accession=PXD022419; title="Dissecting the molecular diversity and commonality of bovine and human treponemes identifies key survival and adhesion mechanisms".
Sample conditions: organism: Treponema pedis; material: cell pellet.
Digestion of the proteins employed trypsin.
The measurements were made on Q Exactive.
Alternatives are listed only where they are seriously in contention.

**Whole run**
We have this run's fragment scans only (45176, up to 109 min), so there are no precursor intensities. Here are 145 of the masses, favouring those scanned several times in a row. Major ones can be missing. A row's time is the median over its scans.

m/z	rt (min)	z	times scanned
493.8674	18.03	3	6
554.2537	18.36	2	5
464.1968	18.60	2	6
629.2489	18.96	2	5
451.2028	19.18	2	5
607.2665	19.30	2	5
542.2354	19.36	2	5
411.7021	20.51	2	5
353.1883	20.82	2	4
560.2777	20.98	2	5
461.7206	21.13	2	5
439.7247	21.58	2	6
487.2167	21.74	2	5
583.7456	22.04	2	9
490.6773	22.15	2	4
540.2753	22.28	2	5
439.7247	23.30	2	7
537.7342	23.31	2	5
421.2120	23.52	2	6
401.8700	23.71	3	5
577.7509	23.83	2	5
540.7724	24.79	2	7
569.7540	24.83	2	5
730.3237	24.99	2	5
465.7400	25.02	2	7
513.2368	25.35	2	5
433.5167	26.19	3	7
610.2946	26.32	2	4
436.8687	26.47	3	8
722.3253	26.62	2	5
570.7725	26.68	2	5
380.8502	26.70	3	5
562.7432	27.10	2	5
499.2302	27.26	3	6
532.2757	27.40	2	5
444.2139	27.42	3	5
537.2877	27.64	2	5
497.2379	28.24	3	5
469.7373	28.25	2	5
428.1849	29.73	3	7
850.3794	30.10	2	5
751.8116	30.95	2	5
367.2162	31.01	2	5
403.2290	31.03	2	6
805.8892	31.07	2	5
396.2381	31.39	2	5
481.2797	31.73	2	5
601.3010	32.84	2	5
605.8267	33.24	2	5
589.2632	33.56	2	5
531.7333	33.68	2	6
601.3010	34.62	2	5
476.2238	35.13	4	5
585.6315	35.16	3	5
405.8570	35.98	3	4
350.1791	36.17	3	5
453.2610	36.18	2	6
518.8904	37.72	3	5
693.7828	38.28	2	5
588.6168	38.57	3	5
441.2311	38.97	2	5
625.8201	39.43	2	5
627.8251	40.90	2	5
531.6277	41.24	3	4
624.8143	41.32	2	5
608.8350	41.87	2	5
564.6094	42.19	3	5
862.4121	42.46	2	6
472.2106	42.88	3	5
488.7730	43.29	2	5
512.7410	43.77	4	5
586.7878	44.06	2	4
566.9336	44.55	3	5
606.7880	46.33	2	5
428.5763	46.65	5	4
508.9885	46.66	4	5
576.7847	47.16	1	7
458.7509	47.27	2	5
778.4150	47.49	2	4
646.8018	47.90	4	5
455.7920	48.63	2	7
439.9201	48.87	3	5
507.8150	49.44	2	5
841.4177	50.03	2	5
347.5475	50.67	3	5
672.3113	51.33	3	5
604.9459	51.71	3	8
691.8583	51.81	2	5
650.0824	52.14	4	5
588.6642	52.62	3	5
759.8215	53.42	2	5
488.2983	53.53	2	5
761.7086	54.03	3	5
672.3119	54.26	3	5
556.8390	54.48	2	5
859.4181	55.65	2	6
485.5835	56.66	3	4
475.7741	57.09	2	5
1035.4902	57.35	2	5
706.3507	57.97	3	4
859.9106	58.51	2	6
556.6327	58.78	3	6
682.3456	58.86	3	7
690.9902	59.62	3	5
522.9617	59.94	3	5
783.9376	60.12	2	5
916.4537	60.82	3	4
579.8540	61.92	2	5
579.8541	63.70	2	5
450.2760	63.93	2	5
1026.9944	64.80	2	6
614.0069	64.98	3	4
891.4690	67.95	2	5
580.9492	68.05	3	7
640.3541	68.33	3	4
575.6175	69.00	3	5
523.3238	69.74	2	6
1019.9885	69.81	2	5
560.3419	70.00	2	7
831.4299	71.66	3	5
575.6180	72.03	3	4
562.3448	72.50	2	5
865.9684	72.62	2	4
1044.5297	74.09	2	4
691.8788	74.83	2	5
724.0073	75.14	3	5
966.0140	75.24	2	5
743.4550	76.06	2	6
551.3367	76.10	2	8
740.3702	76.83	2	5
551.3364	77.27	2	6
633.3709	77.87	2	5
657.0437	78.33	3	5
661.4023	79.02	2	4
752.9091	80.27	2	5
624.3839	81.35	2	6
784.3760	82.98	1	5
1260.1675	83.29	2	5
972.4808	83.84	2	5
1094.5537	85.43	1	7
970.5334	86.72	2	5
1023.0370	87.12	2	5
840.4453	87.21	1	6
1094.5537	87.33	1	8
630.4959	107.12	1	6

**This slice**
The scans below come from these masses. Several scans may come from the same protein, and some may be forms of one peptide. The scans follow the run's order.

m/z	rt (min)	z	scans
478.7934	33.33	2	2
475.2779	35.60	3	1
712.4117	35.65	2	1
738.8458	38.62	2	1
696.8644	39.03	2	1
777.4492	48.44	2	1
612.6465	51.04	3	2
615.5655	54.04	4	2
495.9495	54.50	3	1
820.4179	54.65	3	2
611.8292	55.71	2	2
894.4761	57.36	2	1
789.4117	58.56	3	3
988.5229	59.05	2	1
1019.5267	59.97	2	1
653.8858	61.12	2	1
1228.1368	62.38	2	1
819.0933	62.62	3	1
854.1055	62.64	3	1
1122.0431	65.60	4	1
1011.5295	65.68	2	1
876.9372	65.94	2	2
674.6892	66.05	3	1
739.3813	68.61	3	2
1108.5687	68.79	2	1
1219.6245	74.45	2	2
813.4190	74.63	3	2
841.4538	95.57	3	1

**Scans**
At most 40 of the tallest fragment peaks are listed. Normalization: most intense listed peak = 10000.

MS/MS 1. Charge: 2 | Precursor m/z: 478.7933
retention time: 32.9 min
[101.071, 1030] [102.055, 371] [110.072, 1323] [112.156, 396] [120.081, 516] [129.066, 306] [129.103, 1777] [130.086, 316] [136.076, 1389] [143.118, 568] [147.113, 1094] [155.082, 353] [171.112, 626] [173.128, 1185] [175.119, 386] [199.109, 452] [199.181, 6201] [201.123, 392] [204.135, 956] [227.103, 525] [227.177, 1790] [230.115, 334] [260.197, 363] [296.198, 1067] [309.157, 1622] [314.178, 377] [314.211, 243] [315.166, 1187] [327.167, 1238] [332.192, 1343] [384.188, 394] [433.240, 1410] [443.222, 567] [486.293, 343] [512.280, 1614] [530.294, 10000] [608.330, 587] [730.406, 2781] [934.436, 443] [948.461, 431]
ID: IISIPTQGK (near certain, 99%)
From: RNA methyltransferase (TPE_1733, S5ZNP0, Treponema pedis)
Peak annotations:
  101.071 imm(Q)
  129.103 y1-H2O
  130.086 y1-NH3
  147.113 y1
  171.112 PT-CO internal
  173.128 IS-CO internal
  199.109 PT internal
  199.181 a2
  201.123 IS internal
  204.135 y2
  227.177 b2
  230.115 TQ internal
  296.198 b3-H2O
  309.157 PTQ-H2O internal
  314.211 b3
  315.166 y3-NH3
  327.167 PTQ internal
  332.192 y3
  384.188 PTQG internal
  433.240 y4
  512.280 y5-H2O
  530.294 y5
  730.406 y7

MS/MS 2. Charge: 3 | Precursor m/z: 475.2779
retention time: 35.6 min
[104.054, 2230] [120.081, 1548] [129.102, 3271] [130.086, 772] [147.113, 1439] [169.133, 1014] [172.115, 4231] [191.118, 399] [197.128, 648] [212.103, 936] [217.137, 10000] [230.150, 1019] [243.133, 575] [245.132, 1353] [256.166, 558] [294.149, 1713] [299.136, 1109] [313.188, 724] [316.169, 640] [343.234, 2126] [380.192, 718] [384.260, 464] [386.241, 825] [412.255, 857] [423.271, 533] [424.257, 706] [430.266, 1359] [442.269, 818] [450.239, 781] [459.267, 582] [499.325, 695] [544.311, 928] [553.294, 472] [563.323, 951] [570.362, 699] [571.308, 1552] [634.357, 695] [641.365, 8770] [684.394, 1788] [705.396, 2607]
ID: AEKIELVPNSPVK (near certain, 99%)
From: Thioredoxin reductase (trxB, S6A3N3, Treponema pedis)
Peak annotations:
  129.102 y1-H2O
  130.086 y1-NH3
  147.113 y1
  299.136 PNS internal
  343.234 y3
  412.255 y4-H2O
  424.257 b4-H2O
  430.266 y4
  442.269 b4
  544.311 y5
  553.294 b5-H2O
  571.308 b5
  641.365 y6
  684.394 b6
Likely also present: MIAALGVM[Oxidation]K, charge 2, m/z 475.27; its peaks: b2 245.132, y2 294.149, b3 316.169, y4 450.239, y5 563.323, y6 634.357, y7 705.396

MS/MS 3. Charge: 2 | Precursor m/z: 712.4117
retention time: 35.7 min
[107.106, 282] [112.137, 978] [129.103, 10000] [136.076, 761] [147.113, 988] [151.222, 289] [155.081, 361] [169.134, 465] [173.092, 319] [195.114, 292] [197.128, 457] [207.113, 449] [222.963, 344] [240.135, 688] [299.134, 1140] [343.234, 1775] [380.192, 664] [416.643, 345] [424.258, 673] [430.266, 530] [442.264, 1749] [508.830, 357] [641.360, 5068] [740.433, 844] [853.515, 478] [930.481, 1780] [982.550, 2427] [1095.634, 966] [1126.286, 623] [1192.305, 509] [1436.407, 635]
The same neutral mass as scan 2, at another charge and at about the same time. The peaks in common include scan 2's b4, y1, y3, y4 and y6.
ID: AEKIELVPNSPVK (near certain, 99%)
From: Thioredoxin reductase (trxB, S6A3N3, Treponema pedis)
Peak annotations:
  129.103 y1-H2O
  147.113 y1
  169.134 VP-CO internal
  173.092 a2
  197.128 VP internal
  299.134 PNS internal
  343.234 y3
  424.258 b4-H2O
  430.266 y4
  442.264 b4
  641.360 y6
  740.433 y7
  853.515 y8
  982.550 y9
  1095.634 y10

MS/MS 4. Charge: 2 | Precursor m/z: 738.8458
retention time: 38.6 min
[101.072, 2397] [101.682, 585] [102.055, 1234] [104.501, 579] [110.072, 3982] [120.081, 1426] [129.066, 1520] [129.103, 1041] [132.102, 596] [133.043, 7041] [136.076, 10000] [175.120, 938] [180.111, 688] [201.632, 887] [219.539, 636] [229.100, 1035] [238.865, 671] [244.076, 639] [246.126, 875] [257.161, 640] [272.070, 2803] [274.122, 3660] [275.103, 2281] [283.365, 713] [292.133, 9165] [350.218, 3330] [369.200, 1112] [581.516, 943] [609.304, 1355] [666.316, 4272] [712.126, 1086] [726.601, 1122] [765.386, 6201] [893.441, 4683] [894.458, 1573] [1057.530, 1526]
ID: IVHGSDGVQYEC[Carbamidomethyl]L (near certain, 99%)
From: Thioredoxin reductase (trxB, S6A3N3, Treponema pedis)
Peak annotations:
  101.072 imm(Q)
  102.055 imm(E)
  110.072 imm(H)
  132.102 y1
  133.043 imm(C(cam))
  136.076 imm(Y)
  274.122 y2-H2O
  292.133 y2
  350.218 b3
  609.304 b6
  666.316 b7
  765.386 b8
  893.441 b9

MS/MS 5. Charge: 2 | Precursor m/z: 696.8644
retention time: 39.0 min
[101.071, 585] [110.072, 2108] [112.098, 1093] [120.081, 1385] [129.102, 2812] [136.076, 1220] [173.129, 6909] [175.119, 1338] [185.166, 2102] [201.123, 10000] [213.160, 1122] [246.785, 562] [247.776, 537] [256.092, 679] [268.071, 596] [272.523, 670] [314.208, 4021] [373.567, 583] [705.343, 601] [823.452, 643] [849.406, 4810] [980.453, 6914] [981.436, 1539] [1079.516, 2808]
ID: TVLVMGSEGSGISR (very likely, 90%)
From: RNA methyltransferase (TPE_1733, S5ZNP0, Treponema pedis)
Peak annotations:
  173.129 a2
  175.119 y1
  185.166 VL-CO internal
  201.123 b2
  213.160 VL internal
  314.208 b3
  849.406 y9
  980.453 y10
  1079.516 y11

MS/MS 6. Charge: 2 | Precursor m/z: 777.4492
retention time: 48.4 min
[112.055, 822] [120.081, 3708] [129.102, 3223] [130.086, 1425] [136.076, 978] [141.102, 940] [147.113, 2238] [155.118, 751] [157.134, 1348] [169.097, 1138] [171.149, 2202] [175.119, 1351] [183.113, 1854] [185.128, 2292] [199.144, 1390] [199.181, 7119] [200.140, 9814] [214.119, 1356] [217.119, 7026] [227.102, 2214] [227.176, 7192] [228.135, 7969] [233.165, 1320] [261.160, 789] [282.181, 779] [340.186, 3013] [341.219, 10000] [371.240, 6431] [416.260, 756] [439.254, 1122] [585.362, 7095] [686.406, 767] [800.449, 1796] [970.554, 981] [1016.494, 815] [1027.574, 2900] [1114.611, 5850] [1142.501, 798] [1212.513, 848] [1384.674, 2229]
ID: ILNVSGGINTPEIVK (near certain, 99%)
From: Hydrolase (TPE_0886, S5ZLC7, Treponema pedis)
Peak annotations:
  129.102 y1-H2O
  130.086 y1-NH3
  147.113 y1
  199.181 a2
  200.140 LN-CO internal
  214.119 NV internal
  227.102 PE internal
  227.176 b2
  228.135 LN internal
  340.186 PEI internal
  341.219 b3
  439.254 PEIV internal
  585.362 y5
  686.406 y6
  800.449 y7
  970.554 y9
  1027.574 y10
  1114.611 y11

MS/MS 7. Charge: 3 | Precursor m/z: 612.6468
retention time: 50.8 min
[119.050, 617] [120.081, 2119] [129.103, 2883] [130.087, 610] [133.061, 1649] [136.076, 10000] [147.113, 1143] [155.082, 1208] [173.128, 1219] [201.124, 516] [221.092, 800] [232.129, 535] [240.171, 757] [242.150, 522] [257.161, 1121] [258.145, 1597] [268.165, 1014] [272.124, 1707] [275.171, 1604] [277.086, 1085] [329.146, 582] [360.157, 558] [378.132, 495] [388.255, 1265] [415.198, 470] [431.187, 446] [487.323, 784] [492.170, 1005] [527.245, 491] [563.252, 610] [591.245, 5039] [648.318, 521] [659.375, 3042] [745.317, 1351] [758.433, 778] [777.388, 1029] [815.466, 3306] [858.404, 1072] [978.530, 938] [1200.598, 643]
ID: M[Oxidation]ETNVPGIYGVGDVIQK (near certain, 99%)
From: Thioredoxin reductase (trxB, S6A3N3, Treponema pedis)
Peak annotations:
  129.103 y1-H2O
  130.087 y1-NH3
  136.076 imm(Y)
  147.113 y1
  155.082 PG internal
  221.092 YG internal
  242.150 IQ internal
  257.161 y2-H2O
  258.145 y2-NH3
  268.165 PGI internal
  272.124 VGD internal
  275.171 y2
  277.086 b2
  329.146 GVGD internal
  378.132 b3
  388.255 y3
  487.323 y4
  492.170 b4
  527.245 b5-CH4SO
  563.252 a5
  591.245 b5
  659.375 y6
  745.317 b7
  758.433 y7
  815.466 y8
  858.404 b8
  978.530 y9

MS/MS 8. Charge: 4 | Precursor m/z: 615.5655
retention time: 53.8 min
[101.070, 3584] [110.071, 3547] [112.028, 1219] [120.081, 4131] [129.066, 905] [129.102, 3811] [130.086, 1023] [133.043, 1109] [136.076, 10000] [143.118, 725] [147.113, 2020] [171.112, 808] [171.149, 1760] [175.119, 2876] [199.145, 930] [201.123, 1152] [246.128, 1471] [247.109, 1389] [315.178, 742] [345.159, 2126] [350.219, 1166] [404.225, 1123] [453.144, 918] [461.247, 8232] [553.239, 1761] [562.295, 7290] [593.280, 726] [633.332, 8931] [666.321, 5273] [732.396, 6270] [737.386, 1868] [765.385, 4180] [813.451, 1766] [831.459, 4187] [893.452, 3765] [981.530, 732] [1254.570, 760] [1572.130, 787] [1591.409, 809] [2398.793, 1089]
Against scan 4, this peptide measures about 982.56 Da heavier. Shared peaks include that scan's b3, b7, b8 and b9.
ID: IVHGSDGVQYEC[Carbamidomethyl]LAVVVATGASAR (near certain, 99%)
From: Thioredoxin reductase (trxB, S6A3N3, Treponema pedis)
Peak annotations:
  101.070 imm(Q)
  110.071 imm(H)
  129.066 GA internal
  133.043 imm(C(cam))
  136.076 imm(Y)
  143.118 AV-CO internal
  171.112 AV internal
  171.149 VV-CO internal
  175.119 y1
  199.145 VV internal
  315.178 y3-H2O
  345.159 C[Carbamidomethyl]LA internal
  350.219 b3
  404.225 y4
  453.144 YEC[Carbamidomethyl] internal
  461.247 y5
  562.295 y6
  593.280 b11²⁺
  633.332 y7
  666.321 b7
  732.396 y8
  765.385 b8
  813.451 y9-H2O
  893.452 b9

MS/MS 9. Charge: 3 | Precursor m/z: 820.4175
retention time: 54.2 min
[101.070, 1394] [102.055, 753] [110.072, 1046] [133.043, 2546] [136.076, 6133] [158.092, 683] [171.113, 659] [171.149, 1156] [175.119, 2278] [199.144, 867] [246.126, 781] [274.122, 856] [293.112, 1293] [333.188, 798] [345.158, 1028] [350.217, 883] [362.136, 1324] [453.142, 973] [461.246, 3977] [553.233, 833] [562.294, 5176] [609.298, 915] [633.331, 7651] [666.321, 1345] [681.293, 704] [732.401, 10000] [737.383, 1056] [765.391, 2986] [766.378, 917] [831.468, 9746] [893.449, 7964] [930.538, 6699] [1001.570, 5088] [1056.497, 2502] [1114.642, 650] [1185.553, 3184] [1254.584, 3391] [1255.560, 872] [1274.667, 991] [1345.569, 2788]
The same neutral mass as scan 8, at another charge and at about the same time. The peaks in common include that scan's b7, b8, b9, y1, y5, y6, y7 and y8.
ID: IVHGSDGVQYEC[Carbamidomethyl]LAVVVATGASAR (near certain, 99%)
From: Thioredoxin reductase (trxB, S6A3N3, Treponema pedis)
Peak annotations:
  101.070 imm(Q)
  102.055 imm(E)
  110.072 imm(H)
  133.043 imm(C(cam))
  136.076 imm(Y)
  158.092 y1-NH3
  171.113 AV internal
  171.149 VV-CO internal
  175.119 y1
  199.144 VV internal
  246.126 C[Carbamidomethyl]L-CO internal
  274.122 C[Carbamidomethyl]L internal
  293.112 YE internal
  333.188 y3
  345.158 C[Carbamidomethyl]LA internal
  350.217 b3
  453.142 YEC[Carbamidomethyl] internal
  461.246 y5
  562.294 y6
  609.298 b6
  633.331 y7
  666.321 b7
  732.401 y8
  765.391 b8
  831.468 y9
  893.449 b9
  930.538 y10
  1001.570 y11
  1185.553 b11

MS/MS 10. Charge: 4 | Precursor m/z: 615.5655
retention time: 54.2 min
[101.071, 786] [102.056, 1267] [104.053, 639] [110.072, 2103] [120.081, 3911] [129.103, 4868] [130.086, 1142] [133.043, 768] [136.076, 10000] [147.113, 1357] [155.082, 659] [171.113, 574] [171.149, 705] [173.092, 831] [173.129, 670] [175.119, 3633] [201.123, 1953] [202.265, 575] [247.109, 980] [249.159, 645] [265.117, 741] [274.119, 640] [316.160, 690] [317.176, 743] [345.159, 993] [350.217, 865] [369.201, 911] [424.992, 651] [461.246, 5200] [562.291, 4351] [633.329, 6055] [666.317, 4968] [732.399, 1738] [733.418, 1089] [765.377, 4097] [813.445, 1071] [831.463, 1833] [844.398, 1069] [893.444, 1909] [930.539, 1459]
The same precursor as scan 8 and at about the same time. Recurring here: scan 8's b7, b8, b9, y1, y5, y6, y7 and y8.
ID: IVHGSDGVQYEC[Carbamidomethyl]LAVVVATGASAR (very likely, 90%)
From: Thioredoxin reductase (trxB, S6A3N3, Treponema pedis)
Peak annotations:
  101.071 imm(Q)
  102.056 imm(E)
  110.072 imm(H)
  133.043 imm(C(cam))
  136.076 imm(Y)
  155.082 AT-H2O internal
  171.113 AV internal
  173.092 AT internal
  175.119 y1
  274.119 C[Carbamidomethyl]L internal
  316.160 y3-NH3
  345.159 C[Carbamidomethyl]LA internal
  350.217 b3
  461.246 y5
  562.291 y6
  633.329 y7
  666.317 b7
  732.399 y8
  765.377 b8
  813.445 y9-H2O
  831.463 y9
  893.444 b9
  930.539 y10

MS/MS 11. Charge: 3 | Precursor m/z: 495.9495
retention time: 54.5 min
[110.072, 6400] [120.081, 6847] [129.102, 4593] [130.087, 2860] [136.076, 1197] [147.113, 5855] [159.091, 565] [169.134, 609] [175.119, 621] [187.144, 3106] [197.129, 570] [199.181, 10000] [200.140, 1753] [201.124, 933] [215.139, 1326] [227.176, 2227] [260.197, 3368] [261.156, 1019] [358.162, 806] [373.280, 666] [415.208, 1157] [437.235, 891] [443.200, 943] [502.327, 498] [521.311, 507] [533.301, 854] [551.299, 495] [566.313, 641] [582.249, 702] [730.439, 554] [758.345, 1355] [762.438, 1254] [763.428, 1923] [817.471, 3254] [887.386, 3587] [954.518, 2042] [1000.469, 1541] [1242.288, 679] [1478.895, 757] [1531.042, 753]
ID: IITGFHSIDEILK (near certain, 99%)
From: RNA methyltransferase (TPE_1733, S5ZNP0, Treponema pedis)
Peak annotations:
  110.072 imm(H)
  120.081 imm(F)
  129.102 y1-H2O
  130.087 y1-NH3
  147.113 y1
  187.144 y3²⁺
  197.129 IT-H2O internal
  199.181 a2
  201.124 SI internal
  215.139 IT internal
  227.176 b2
  260.197 y2
  358.162 IDE internal
  373.280 y3
  502.327 y4
  551.299 y9²⁺
  730.439 y6
  817.471 y7
  954.518 y8

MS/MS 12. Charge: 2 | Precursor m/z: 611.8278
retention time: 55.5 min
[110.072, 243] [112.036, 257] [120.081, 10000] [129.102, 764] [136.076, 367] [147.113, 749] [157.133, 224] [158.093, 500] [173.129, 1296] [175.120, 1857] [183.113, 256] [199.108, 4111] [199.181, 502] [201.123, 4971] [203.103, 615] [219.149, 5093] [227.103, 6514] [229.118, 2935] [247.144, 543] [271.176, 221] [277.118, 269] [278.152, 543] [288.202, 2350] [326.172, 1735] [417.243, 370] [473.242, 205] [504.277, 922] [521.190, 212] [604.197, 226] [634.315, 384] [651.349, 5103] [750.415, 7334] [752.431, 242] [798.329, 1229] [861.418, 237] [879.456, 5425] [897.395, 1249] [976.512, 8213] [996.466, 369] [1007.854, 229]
ID: FVPEVFSELR (near certain, 99%)
From: Hydrolase (TPE_0886, S5ZLC7, Treponema pedis)
Peak annotations:
  120.081 imm(F)
  158.093 y1-NH3
  175.120 y1
  199.108 PE-CO internal
  201.123 EV-CO internal
  219.149 a2
  227.103 PE internal
  229.118 EV internal
  247.144 b2
  271.176 y2-NH3
  288.202 y2
  326.172 y5²⁺
  417.243 y3
  473.242 b4
  504.277 y4
  634.315 y5-NH3
  651.349 y5
  750.415 y6
  879.456 y7
  976.512 y8

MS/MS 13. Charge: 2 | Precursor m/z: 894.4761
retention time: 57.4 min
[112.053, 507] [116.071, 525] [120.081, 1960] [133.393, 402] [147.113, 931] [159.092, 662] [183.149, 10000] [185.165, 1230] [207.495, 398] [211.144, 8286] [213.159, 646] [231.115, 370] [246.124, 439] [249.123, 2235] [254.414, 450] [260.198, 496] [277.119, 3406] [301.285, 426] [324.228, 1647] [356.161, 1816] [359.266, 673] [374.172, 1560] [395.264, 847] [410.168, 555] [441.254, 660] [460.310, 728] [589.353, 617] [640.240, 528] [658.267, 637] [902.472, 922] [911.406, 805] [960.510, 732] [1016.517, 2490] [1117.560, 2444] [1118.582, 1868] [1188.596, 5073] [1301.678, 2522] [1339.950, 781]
ID: EFPIIATGGPTDETVLK (near certain, 99%)
From: Hydrolase (TPE_0886, S5ZLC7, Treponema pedis)
Peak annotations:
  120.081 imm(F)
  147.113 y1
  183.149 PI-CO internal
  185.165 VL-CO internal
  211.144 PI internal
  213.159 VL internal
  249.123 a2
  260.198 y2
  277.119 b2
  324.228 PII internal
  356.161 b3-H2O
  359.266 y3
  374.172 b3
  395.264 PIIA internal
  460.310 y4
  589.353 y5
  902.472 y8
  1016.517 y10
  1117.560 y11
  1188.596 y12
  1301.678 y13

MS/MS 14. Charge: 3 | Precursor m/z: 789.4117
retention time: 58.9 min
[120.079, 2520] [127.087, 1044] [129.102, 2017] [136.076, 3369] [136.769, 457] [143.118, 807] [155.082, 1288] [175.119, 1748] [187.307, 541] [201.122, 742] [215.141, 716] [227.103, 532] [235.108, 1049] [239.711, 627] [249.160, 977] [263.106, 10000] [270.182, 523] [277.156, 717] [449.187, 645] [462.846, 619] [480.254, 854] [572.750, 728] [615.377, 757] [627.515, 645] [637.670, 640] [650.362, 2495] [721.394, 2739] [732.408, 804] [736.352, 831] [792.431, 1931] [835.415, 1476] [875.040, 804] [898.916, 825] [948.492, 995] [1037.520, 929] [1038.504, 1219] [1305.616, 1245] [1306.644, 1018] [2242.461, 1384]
ID: SEKYDLVIIGGGPGGMAAGIYAAR (very likely, 90%)
From: Thioredoxin reductase (trxB, S6A3N3, Treponema pedis)
Peak annotations:
  136.076 imm(Y)
  175.119 y1
  480.254 y4
  650.362 y6
  721.394 y7
  736.352 b6
  792.431 y8
  835.415 b7
  948.492 b8
  1037.520 y11
  1305.616 y15

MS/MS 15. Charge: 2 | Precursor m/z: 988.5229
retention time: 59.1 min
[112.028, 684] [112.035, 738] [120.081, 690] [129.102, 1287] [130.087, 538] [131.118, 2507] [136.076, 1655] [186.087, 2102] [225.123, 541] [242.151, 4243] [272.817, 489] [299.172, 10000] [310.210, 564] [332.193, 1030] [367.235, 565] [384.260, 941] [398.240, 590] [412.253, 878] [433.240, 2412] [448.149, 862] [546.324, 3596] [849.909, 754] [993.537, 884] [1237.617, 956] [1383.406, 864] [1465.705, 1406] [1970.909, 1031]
ID: IQGLVDLDENGYILTNAK (near certain, 99%)
From: Thioredoxin reductase (trxB, S6A3N3, Treponema pedis)
Peak annotations:
  129.102 y1-H2O
  130.087 y1-NH3
  136.076 imm(Y)
  186.087 QG internal
  225.123 b2-NH3
  242.151 b2
  299.172 b3
  332.193 y3
  384.260 a4
  398.240 QGLV internal
  412.253 b4
  433.240 y4
  546.324 y5
  993.537 y9
  1237.617 y11
  1465.705 y13

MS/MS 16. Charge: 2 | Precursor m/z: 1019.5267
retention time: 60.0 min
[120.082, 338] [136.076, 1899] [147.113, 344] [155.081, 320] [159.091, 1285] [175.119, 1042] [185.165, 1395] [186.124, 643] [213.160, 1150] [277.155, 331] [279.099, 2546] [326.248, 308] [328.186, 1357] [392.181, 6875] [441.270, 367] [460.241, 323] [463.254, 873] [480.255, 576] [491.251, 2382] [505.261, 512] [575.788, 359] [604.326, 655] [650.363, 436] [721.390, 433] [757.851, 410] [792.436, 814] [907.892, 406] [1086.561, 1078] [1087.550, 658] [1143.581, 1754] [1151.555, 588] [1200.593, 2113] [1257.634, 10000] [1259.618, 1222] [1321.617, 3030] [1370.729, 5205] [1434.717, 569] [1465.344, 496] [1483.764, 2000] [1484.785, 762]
Compared with scan 14, this peptide measures about 328.17 Da lighter. Recurring here: that scan's y1, y4, y6, y7 and y8.
ID: YDLVIIGGGPGGM[Oxidation]AAGIYAAR (near certain, 99%)
From: Thioredoxin reductase (trxB, S6A3N3, Treponema pedis)
Peak annotations:
  136.076 imm(Y)
  175.119 y1
  279.099 b2
  328.186 DLV internal
  392.181 b3
  441.270 DLVI internal
  463.254 a4
  480.255 y4
  491.251 b4
  575.788 y12²⁺
  604.326 b5
  650.363 y6
  721.390 y7
  792.436 y8
  1086.561 y12-CH4SO
  1257.634 y15-CH4SO
  1321.617 y15
  1434.717 y16

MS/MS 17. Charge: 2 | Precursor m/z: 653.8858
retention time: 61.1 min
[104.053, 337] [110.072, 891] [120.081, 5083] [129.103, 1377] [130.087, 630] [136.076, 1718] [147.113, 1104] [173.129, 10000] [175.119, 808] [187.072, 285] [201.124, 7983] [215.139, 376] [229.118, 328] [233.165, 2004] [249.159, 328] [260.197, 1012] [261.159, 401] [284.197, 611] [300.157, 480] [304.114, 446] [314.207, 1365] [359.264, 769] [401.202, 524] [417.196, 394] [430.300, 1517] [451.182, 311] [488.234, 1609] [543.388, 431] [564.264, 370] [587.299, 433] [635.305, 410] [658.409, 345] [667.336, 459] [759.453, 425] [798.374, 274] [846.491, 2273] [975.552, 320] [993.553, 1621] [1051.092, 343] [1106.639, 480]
ID: SLLFSTDIAVIK (near certain, 99%)
From: Hydrolase (TPE_0886, S5ZLC7, Treponema pedis)
Peak annotations:
  120.081 imm(F)
  129.103 y1-H2O
  130.087 y1-NH3
  147.113 y1
  173.129 a2
  201.124 b2
  229.118 DI internal
  233.165 LF-CO internal
  260.197 y2
  261.159 LF internal
  284.197 IAV internal
  300.157 DIA internal
  304.114 STD internal
  314.207 b3
  359.264 y3
  401.202 TDIA internal
  417.196 STDI internal
  430.300 y4
  451.182 FSTD internal
  543.388 y5
  658.409 y6
  759.453 y7
  846.491 y8
  975.552 y9-H2O
  993.553 y9
  1106.639 y10

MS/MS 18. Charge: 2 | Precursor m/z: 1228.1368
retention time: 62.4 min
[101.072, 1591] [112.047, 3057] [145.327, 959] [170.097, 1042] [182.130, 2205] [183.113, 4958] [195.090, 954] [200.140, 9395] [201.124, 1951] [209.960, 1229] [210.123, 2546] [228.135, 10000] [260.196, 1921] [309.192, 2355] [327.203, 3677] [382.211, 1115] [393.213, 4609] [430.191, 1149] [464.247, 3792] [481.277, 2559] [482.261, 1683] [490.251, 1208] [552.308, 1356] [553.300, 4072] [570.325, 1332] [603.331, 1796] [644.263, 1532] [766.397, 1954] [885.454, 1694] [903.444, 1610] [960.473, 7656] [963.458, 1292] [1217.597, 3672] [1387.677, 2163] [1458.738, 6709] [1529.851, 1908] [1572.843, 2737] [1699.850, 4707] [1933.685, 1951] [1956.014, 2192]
ID: QVVTAAADGAIAGIWAGHYIDDIK (near certain, 99%)
From: Thioredoxin reductase (trxB, S6A3N3, Treponema pedis)
Peak annotations:
  101.072 a1
  183.113 VT-H2O internal
  200.140 a2
  201.124 VT internal
  210.123 b2-H2O
  228.135 b2
  260.196 y2
  309.192 b3-H2O
  327.203 b3
  481.277 b5-H2O
  482.261 b5-NH3
  490.251 y4
  552.308 b6-H2O
  553.300 b6-NH3
  570.325 b6
  603.331 y5
  766.397 y6
  885.454 y7-H2O
  903.444 y7
  960.473 y8
  1217.597 y10
  1387.677 y12
  1458.738 y13
  1699.850 y16

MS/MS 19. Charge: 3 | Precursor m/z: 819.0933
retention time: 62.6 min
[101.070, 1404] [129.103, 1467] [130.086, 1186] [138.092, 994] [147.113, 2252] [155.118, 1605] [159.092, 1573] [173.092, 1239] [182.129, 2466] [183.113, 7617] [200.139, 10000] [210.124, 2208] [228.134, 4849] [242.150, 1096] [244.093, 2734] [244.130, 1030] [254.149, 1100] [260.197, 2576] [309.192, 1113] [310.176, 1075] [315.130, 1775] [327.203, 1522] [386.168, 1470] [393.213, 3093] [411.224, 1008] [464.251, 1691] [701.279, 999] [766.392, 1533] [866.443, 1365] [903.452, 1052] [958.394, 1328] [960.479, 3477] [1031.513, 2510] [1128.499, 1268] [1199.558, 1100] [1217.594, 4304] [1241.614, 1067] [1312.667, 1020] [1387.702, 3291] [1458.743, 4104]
Same neutral mass as scan 18, at another charge and at about the same time. Recurring here: scan 18's b3, y2, y6, y7, y8, y10, y12 and y13.
ID: QVVTAAADGAIAGIWAGHYIDDIK (very likely, 90%)
From: Thioredoxin reductase (trxB, S6A3N3, Treponema pedis)
Peak annotations:
  101.070 a1
  129.103 y1-H2O
  130.086 y1-NH3
  147.113 y1
  159.092 imm(W)
  173.092 TA internal
  200.139 a2
  210.124 b2-H2O
  228.134 b2
  242.150 GAI internal
  244.093 ADG internal
  244.130 TAA internal
  260.197 y2
  309.192 b3-H2O
  310.176 b3-NH3
  315.130 AADG internal
  327.203 b3
  411.224 b4-NH3
  766.392 y6
  866.443 b10-H2O
  903.452 y7
  960.479 y8
  1031.513 y9
  1217.594 y10
  1312.667 y11-H2O
  1387.702 y12
  1458.743 y13

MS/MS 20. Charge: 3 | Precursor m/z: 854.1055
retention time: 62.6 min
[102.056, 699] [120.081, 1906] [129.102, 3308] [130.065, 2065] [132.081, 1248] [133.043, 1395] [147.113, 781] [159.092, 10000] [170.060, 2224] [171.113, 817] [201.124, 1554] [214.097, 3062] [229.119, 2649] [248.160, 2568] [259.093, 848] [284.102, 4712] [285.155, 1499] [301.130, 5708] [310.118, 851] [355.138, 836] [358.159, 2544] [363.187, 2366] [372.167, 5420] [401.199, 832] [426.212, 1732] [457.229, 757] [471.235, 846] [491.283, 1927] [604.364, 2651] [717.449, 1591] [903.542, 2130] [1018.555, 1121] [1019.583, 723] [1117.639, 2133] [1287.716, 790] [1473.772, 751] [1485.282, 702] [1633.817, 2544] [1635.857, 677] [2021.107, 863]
ID: WNAVVEEVC[Carbamidomethyl]GEGLVDSVILKDTK (near certain, 99%)
From: Thioredoxin reductase (trxB, S6A3N3, Treponema pedis)
Peak annotations:
  102.056 imm(E)
  129.102 y1-H2O
  133.043 imm(C(cam))
  147.113 y1
  159.092 imm(W)
  171.113 AV internal
  201.124 VE-CO internal
  229.119 VE internal
  248.160 y2
  259.093 EE internal
  284.102 b2-NH3
  285.155 NAV internal
  301.130 b2
  355.138 b3-NH3
  358.159 VEE internal
  363.187 y3
  372.167 b3
  457.229 VVEE internal
  471.235 b4
  491.283 y4
  604.364 y5
  717.449 y6
  903.542 y8
  1117.639 y10

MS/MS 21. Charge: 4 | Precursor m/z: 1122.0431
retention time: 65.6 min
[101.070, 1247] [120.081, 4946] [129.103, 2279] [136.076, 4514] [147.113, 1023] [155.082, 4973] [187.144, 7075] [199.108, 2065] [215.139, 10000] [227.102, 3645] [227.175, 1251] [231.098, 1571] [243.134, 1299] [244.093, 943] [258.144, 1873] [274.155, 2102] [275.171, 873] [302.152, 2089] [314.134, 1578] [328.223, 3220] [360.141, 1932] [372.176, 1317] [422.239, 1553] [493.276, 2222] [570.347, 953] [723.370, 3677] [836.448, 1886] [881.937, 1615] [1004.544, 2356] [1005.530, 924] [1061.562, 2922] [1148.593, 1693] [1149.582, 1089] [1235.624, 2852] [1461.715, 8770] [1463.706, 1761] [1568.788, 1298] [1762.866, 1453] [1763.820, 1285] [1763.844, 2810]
ID: TIILEEKPNQGGQC[Carbamidomethyl]YITEEIENYPGFPESSGPALTEAFQK (very likely, 90%)
From: Thioredoxin reductase (trxB, S6A3N3, Treponema pedis)
Peak annotations:
  101.070 imm(Q)
  120.081 imm(F)
  129.103 y1-H2O
  136.076 imm(Y)
  147.113 y1
  155.082 PG internal
  187.144 a2
  199.108 PE-CO internal
  215.139 b2
  227.102 PE internal
  227.175 II internal
  231.098 TE internal
  243.134 LE internal
  244.093 EN internal
  258.144 y2-NH3
  275.171 y2
  302.152 PGF internal
  314.134 PES internal
  328.223 b3
  360.141 TEE internal
  372.176 LEE internal
  422.239 y3
  493.276 y4
  570.347 b5
  723.370 y6
  836.448 y7
  881.937 y17²⁺
  1004.544 y9
  1061.562 y10
  1148.593 y11
  1235.624 y12
  1461.715 y14
  1568.788 b14
  1762.866 y17

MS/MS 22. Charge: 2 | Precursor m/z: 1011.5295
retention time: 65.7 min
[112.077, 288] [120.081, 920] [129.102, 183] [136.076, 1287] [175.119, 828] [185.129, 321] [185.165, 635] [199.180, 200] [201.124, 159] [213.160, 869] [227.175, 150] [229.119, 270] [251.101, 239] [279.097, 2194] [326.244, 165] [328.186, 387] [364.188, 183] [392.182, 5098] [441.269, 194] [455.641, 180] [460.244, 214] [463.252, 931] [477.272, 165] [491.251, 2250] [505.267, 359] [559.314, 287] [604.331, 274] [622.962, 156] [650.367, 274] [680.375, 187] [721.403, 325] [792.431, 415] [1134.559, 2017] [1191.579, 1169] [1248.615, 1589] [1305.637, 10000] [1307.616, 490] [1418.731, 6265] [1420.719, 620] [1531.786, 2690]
Relative to scan 16, the neutral mass is about 15.99 Da lighter. Recurring here: that scan's b2, b3, b4, b5, y1, y6, y7 and y8. Shifted by that mass: scan 16's y15 to 1305.637, y16 to 1418.731.
ID: YDLVIIGGGPGGMAAGIYAAR (near certain, 99%)
From: Thioredoxin reductase (trxB, S6A3N3, Treponema pedis)
Peak annotations:
  136.076 imm(Y)
  175.119 y1
  185.165 LV-CO internal
  199.180 II-CO internal
  201.124 DL-CO internal
  213.160 LV internal
  227.175 II internal
  229.119 DL internal
  251.101 a2
  279.097 b2
  326.244 LVI internal
  328.186 DLV internal
  364.188 a3
  392.182 b3
  441.269 DLVI internal
  463.252 a4
  491.251 b4
  604.331 b5
  650.367 y6
  721.403 y7
  792.431 y8
  1134.559 y12
  1191.579 y13
  1248.615 y14
  1305.637 y15
  1418.731 y16
  1531.786 y17

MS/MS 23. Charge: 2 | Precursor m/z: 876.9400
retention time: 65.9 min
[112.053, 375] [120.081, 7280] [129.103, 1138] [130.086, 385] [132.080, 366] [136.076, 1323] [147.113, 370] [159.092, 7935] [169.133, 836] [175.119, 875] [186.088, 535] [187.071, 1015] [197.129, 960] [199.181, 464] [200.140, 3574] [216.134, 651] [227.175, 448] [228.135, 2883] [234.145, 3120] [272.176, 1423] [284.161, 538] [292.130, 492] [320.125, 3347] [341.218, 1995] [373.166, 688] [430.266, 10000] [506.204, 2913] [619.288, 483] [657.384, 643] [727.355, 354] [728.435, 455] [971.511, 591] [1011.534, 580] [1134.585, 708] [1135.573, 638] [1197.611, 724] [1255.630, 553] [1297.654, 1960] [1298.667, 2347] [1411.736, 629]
ID: DGFWIYGADAGGIPVSK (very likely, 90%)
From: RNA methyltransferase (TPE_1733, S5ZNP0, Treponema pedis)
Peak annotations:
  120.081 imm(F)
  129.103 y1-H2O
  130.086 y1-NH3
  136.076 imm(Y)
  147.113 y1
  159.092 imm(W)
  169.133 PV-CO internal
  186.088 AGG internal
  187.071 AD internal
  197.129 PV internal
  216.134 y2-H2O
  228.135 GGI internal
  234.145 y2
  284.161 PVS internal
  292.130 a3
  320.125 b3
  430.266 y4
  506.204 b4
  619.288 b5
  728.435 y8
  971.511 y11
  1134.585 y12

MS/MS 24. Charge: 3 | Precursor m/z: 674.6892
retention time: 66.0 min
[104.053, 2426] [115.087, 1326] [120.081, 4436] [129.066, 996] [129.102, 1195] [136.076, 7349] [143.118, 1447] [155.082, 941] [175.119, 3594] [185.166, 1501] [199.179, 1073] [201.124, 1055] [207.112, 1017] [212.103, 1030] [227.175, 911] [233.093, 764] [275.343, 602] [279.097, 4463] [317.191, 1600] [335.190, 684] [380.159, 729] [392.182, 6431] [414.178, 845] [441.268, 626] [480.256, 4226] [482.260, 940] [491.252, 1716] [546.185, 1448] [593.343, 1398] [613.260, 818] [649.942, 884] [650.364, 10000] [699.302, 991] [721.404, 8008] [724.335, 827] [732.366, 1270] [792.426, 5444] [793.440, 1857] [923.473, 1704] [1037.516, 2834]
The same neutral mass as scan 22, at another charge and at about the same time. Shared peaks include scan 22's b2, b3, b4, y1, y6, y7 and y8.
ID: YDLVIIGGGPGGMAAGIYAAR (near certain, 99%)
From: Thioredoxin reductase (trxB, S6A3N3, Treponema pedis)
Peak annotations:
  104.053 imm(M)
  129.066 AG internal
  136.076 imm(Y)
  155.082 GP internal
  175.119 y1
  199.179 II-CO internal
  212.103 GGP internal
  227.175 II internal
  279.097 b2
  317.191 y3
  392.182 b3
  414.178 PGGMA internal
  441.268 DLVI internal
  480.256 y4
  491.252 b4
  593.343 y5
  650.364 y6
  721.404 y7
  792.426 y8
  923.473 y9
  1037.516 y11

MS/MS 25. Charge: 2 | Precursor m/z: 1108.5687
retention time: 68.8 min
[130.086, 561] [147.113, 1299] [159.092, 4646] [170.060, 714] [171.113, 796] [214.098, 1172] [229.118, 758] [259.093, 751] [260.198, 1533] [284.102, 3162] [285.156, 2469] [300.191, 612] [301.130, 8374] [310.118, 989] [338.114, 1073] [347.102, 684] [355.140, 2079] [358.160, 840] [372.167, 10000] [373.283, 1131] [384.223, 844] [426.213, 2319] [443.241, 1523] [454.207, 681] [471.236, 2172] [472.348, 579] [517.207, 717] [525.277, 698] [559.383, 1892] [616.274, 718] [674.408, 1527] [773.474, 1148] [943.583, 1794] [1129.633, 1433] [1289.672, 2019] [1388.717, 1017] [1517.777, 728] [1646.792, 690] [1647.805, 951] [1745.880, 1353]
Relative to scan 20, this peptide measures about 344.17 Da lighter. The peaks in common include scan 20's b2, b3, b4 and y1. Moved by the same mass: scan 20's y5 to 260.198 (y2 here), y6 to 373.283 (y3 here), y8 to 559.383 (y5 here), y10 to 773.474 (y7 here).
ID: WNAVVEEVC[Carbamidomethyl]GEGLVDSVILK (near certain, 99%)
From: Thioredoxin reductase (trxB, S6A3N3, Treponema pedis)
Peak annotations:
  130.086 y1-NH3
  147.113 y1
  159.092 imm(W)
  171.113 AV internal
  229.118 VE internal
  259.093 EE internal
  260.198 y2
  284.102 b2-NH3
  285.156 NAV internal
  300.191 SVI internal
  301.130 b2
  347.102 C[Carbamidomethyl]GE internal
  355.140 b3-NH3
  358.160 VEE internal
  372.167 b3
  373.283 y3
  384.223 NAVV internal
  443.241 a4
  454.207 b4-NH3
  471.236 b4
  472.348 y4
  559.383 y5
  674.408 y6
  773.474 y7
  943.583 y9
  1129.633 y11
  1289.672 y12
  1517.777 y14
  1745.880 y16

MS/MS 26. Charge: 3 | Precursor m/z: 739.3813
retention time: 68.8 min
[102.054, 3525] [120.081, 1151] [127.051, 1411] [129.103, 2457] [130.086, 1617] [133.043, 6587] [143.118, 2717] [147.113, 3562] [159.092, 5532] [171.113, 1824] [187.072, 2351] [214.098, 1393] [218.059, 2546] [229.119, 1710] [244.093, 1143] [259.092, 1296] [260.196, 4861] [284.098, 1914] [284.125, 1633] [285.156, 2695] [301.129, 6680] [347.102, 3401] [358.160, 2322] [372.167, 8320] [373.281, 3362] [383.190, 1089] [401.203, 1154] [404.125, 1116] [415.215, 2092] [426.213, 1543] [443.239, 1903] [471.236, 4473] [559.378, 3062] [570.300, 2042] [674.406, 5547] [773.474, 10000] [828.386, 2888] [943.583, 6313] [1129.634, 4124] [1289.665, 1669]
Same neutral mass as scan 25, in a different charge state and at about the same time. Recurring here: that scan's y2, y3, y5, y6, y7, y9, y11 and y12.
ID: WNAVVEEVC[Carbamidomethyl]GEGLVDSVILK (near certain, 99%)
From: Thioredoxin reductase (trxB, S6A3N3, Treponema pedis)
Peak annotations:
  102.054 imm(E)
  129.103 y1-H2O
  130.086 y1-NH3
  133.043 imm(C(cam))
  143.118 AV-CO internal
  147.113 y1
  159.092 imm(W)
  171.113 AV internal
  187.072 GE internal
  218.059 C[Carbamidomethyl]G internal
  229.119 VE internal
  244.093 GEG internal
  259.092 EE internal
  260.196 y2
  284.098 b2-NH3
  285.156 NAV internal
  301.129 b2
  347.102 C[Carbamidomethyl]GE internal
  358.160 VEE internal
  372.167 b3
  373.281 y3
  401.203 VDSV internal
  404.125 C[Carbamidomethyl]GEG internal
  415.215 LVDS internal
  443.239 a4
  471.236 b4
  559.378 y5
  570.300 b5
  674.406 y6
  773.474 y7
  828.386 b7
  943.583 y9
  1129.634 y11
  1289.665 y12

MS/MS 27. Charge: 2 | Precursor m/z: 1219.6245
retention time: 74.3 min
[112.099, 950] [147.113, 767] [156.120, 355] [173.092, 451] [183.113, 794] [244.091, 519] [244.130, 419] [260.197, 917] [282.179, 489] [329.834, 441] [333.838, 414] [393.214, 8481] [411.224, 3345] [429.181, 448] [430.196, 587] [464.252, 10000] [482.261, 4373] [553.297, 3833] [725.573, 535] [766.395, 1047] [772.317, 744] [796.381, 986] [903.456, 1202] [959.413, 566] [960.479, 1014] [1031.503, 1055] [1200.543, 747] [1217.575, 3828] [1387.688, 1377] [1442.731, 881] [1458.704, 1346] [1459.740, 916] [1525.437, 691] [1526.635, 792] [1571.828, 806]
Compared with scan 19, the neutral mass is about 17.02 Da lighter. Shared peaks include scan 19's y1, y2, y6, y7, y8, y9, y10 and y12.
ID: [Gln->pyro-Glu]-QVVTAAADGAIAGIWAGHYIDDIK (near certain, 99%)
From: Thioredoxin reductase (trxB, S6A3N3, Treponema pedis)
Peak annotations:
  147.113 y1
  173.092 TA internal
  183.113 a2
  244.091 ADG internal
  244.130 TAA internal
  260.197 y2
  282.179 a3
  393.214 b4-H2O
  411.224 b4
  464.252 b5-H2O
  482.261 b5
  553.297 b6
  766.395 y6
  796.381 b9
  903.456 y7
  960.479 y8
  1031.503 y9
  1217.575 y10
  1387.688 y12
  1571.828 y14

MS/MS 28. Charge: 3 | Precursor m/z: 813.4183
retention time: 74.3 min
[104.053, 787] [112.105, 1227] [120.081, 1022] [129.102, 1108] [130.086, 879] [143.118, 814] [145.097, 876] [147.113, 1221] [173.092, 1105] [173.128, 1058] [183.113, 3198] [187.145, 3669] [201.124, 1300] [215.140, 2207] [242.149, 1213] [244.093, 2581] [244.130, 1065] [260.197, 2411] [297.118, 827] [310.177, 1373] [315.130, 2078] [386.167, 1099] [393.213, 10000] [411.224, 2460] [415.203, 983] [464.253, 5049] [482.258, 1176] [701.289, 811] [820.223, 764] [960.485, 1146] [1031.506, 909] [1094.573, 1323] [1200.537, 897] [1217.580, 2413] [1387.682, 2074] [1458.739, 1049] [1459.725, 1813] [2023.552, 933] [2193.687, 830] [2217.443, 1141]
Same neutral mass as scan 27, at another charge and at about the same time. The peaks in common include that scan's b4, b5, y1, y2, y8, y9, y10 and y12.
ID: [Gln->pyro-Glu]-QVVTAAADGAIAGIWAGHYIDDIK (very likely, 90%)
From: Thioredoxin reductase (trxB, S6A3N3, Treponema pedis)
Peak annotations:
  129.102 y1-H2O
  130.086 y1-NH3
  145.097 TA-CO internal
  147.113 y1
  173.092 TA internal
  173.128 VT-CO internal
  183.113 a2
  201.124 VT internal
  242.149 GAI internal
  244.093 ADG internal
  244.130 TAA internal
  260.197 y2
  310.177 b3
  315.130 AADG internal
  393.213 b4-H2O
  411.224 b4
  464.253 b5-H2O
  482.258 b5
  960.485 y8
  1031.506 y9
  1217.580 y10
  1387.682 y12
  1458.739 y13

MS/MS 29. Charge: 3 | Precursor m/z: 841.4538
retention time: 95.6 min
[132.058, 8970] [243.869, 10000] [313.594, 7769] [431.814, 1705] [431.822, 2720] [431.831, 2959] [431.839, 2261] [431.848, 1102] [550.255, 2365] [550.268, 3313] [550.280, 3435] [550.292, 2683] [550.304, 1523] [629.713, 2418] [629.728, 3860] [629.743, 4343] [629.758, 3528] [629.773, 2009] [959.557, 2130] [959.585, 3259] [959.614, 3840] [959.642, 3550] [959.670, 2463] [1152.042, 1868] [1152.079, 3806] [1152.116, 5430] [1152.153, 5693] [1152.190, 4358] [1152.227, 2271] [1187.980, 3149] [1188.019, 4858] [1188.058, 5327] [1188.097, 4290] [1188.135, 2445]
ID: not identified

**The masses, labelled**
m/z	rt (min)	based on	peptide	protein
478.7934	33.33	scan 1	IISIPTQGK	RNA methyltransferase (S5ZNP0)
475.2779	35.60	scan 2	AEKIELVPNSPVK	trxB
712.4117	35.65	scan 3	AEKIELVPNSPVK	trxB
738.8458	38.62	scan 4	IVHGSDGVQYEC[Carbamidomethyl]L	trxB
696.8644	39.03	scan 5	TVLVMGSEGSGISR	RNA methyltransferase (S5ZNP0)
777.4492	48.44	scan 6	ILNVSGGINTPEIVK	Hydrolase (S5ZLC7)
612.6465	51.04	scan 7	M[Oxidation]ETNVPGIYGVGDVIQK	trxB
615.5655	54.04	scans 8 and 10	IVHGSDGVQYEC[Carbamidomethyl]LAVVVATGASAR	trxB
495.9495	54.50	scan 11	IITGFHSIDEILK	RNA methyltransferase (S5ZNP0)
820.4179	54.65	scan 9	IVHGSDGVQYEC[Carbamidomethyl]LAVVVATGASAR	trxB
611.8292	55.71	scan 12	FVPEVFSELR	Hydrolase (S5ZLC7)
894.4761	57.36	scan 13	EFPIIATGGPTDETVLK	Hydrolase (S5ZLC7)
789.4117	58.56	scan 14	SEKYDLVIIGGGPGGMAAGIYAAR	trxB
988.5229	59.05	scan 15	IQGLVDLDENGYILTNAK	trxB
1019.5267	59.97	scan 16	YDLVIIGGGPGGM[Oxidation]AAGIYAAR	trxB
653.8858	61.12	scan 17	SLLFSTDIAVIK	Hydrolase (S5ZLC7)
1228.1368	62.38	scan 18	QVVTAAADGAIAGIWAGHYIDDIK	trxB
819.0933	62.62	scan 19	QVVTAAADGAIAGIWAGHYIDDIK	trxB
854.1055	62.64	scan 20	WNAVVEEVC[Carbamidomethyl]GEGLVDSVILKDTK	trxB
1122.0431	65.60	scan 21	TIILEEKPNQGGQC[Carbamidomethyl]YITEEIENYPGFPESSGPALTEAFQK	trxB
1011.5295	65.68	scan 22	YDLVIIGGGPGGMAAGIYAAR	trxB
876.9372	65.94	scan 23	DGFWIYGADAGGIPVSK	RNA methyltransferase (S5ZNP0)
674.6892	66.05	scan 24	YDLVIIGGGPGGMAAGIYAAR	trxB
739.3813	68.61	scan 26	WNAVVEEVC[Carbamidomethyl]GEGLVDSVILK	trxB
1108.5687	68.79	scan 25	WNAVVEEVC[Carbamidomethyl]GEGLVDSVILK	trxB
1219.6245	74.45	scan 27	[Gln->pyro-Glu]-QVVTAAADGAIAGIWAGHYIDDIK	trxB
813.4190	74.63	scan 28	[Gln->pyro-Glu]-QVVTAAADGAIAGIWAGHYIDDIK	trxB
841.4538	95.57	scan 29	unassigned	-

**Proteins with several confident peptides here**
- Scans 1, 5, 11 and 23: 4 peptides of RNA methyltransferase (TPE_1733, S5ZNP0, Treponema pedis). These scans cover residues 4-16, 182-198, 205-218 and 227-235 of its 258 residues.
- Scans 2, 3, 4, 7, 8, 9, 10, 14, 15, 16, 18, 19, 20, 21, 22, 24, 25, 26, 27 and 28: 11 peptides of Thioredoxin reductase (trxB, S6A3N3, Treponema pedis). These scans cover residues 2-25, 30-69, 83-119, 202-224, 249-283 and 287-310 of its 317 residues.
- Scans 6, 12, 13 and 17: 4 peptides of Hydrolase (TPE_0886, S5ZLC7, Treponema pedis). These scans cover residues 8-17, 42-53, 156-170 and 179-195 of its 230 residues.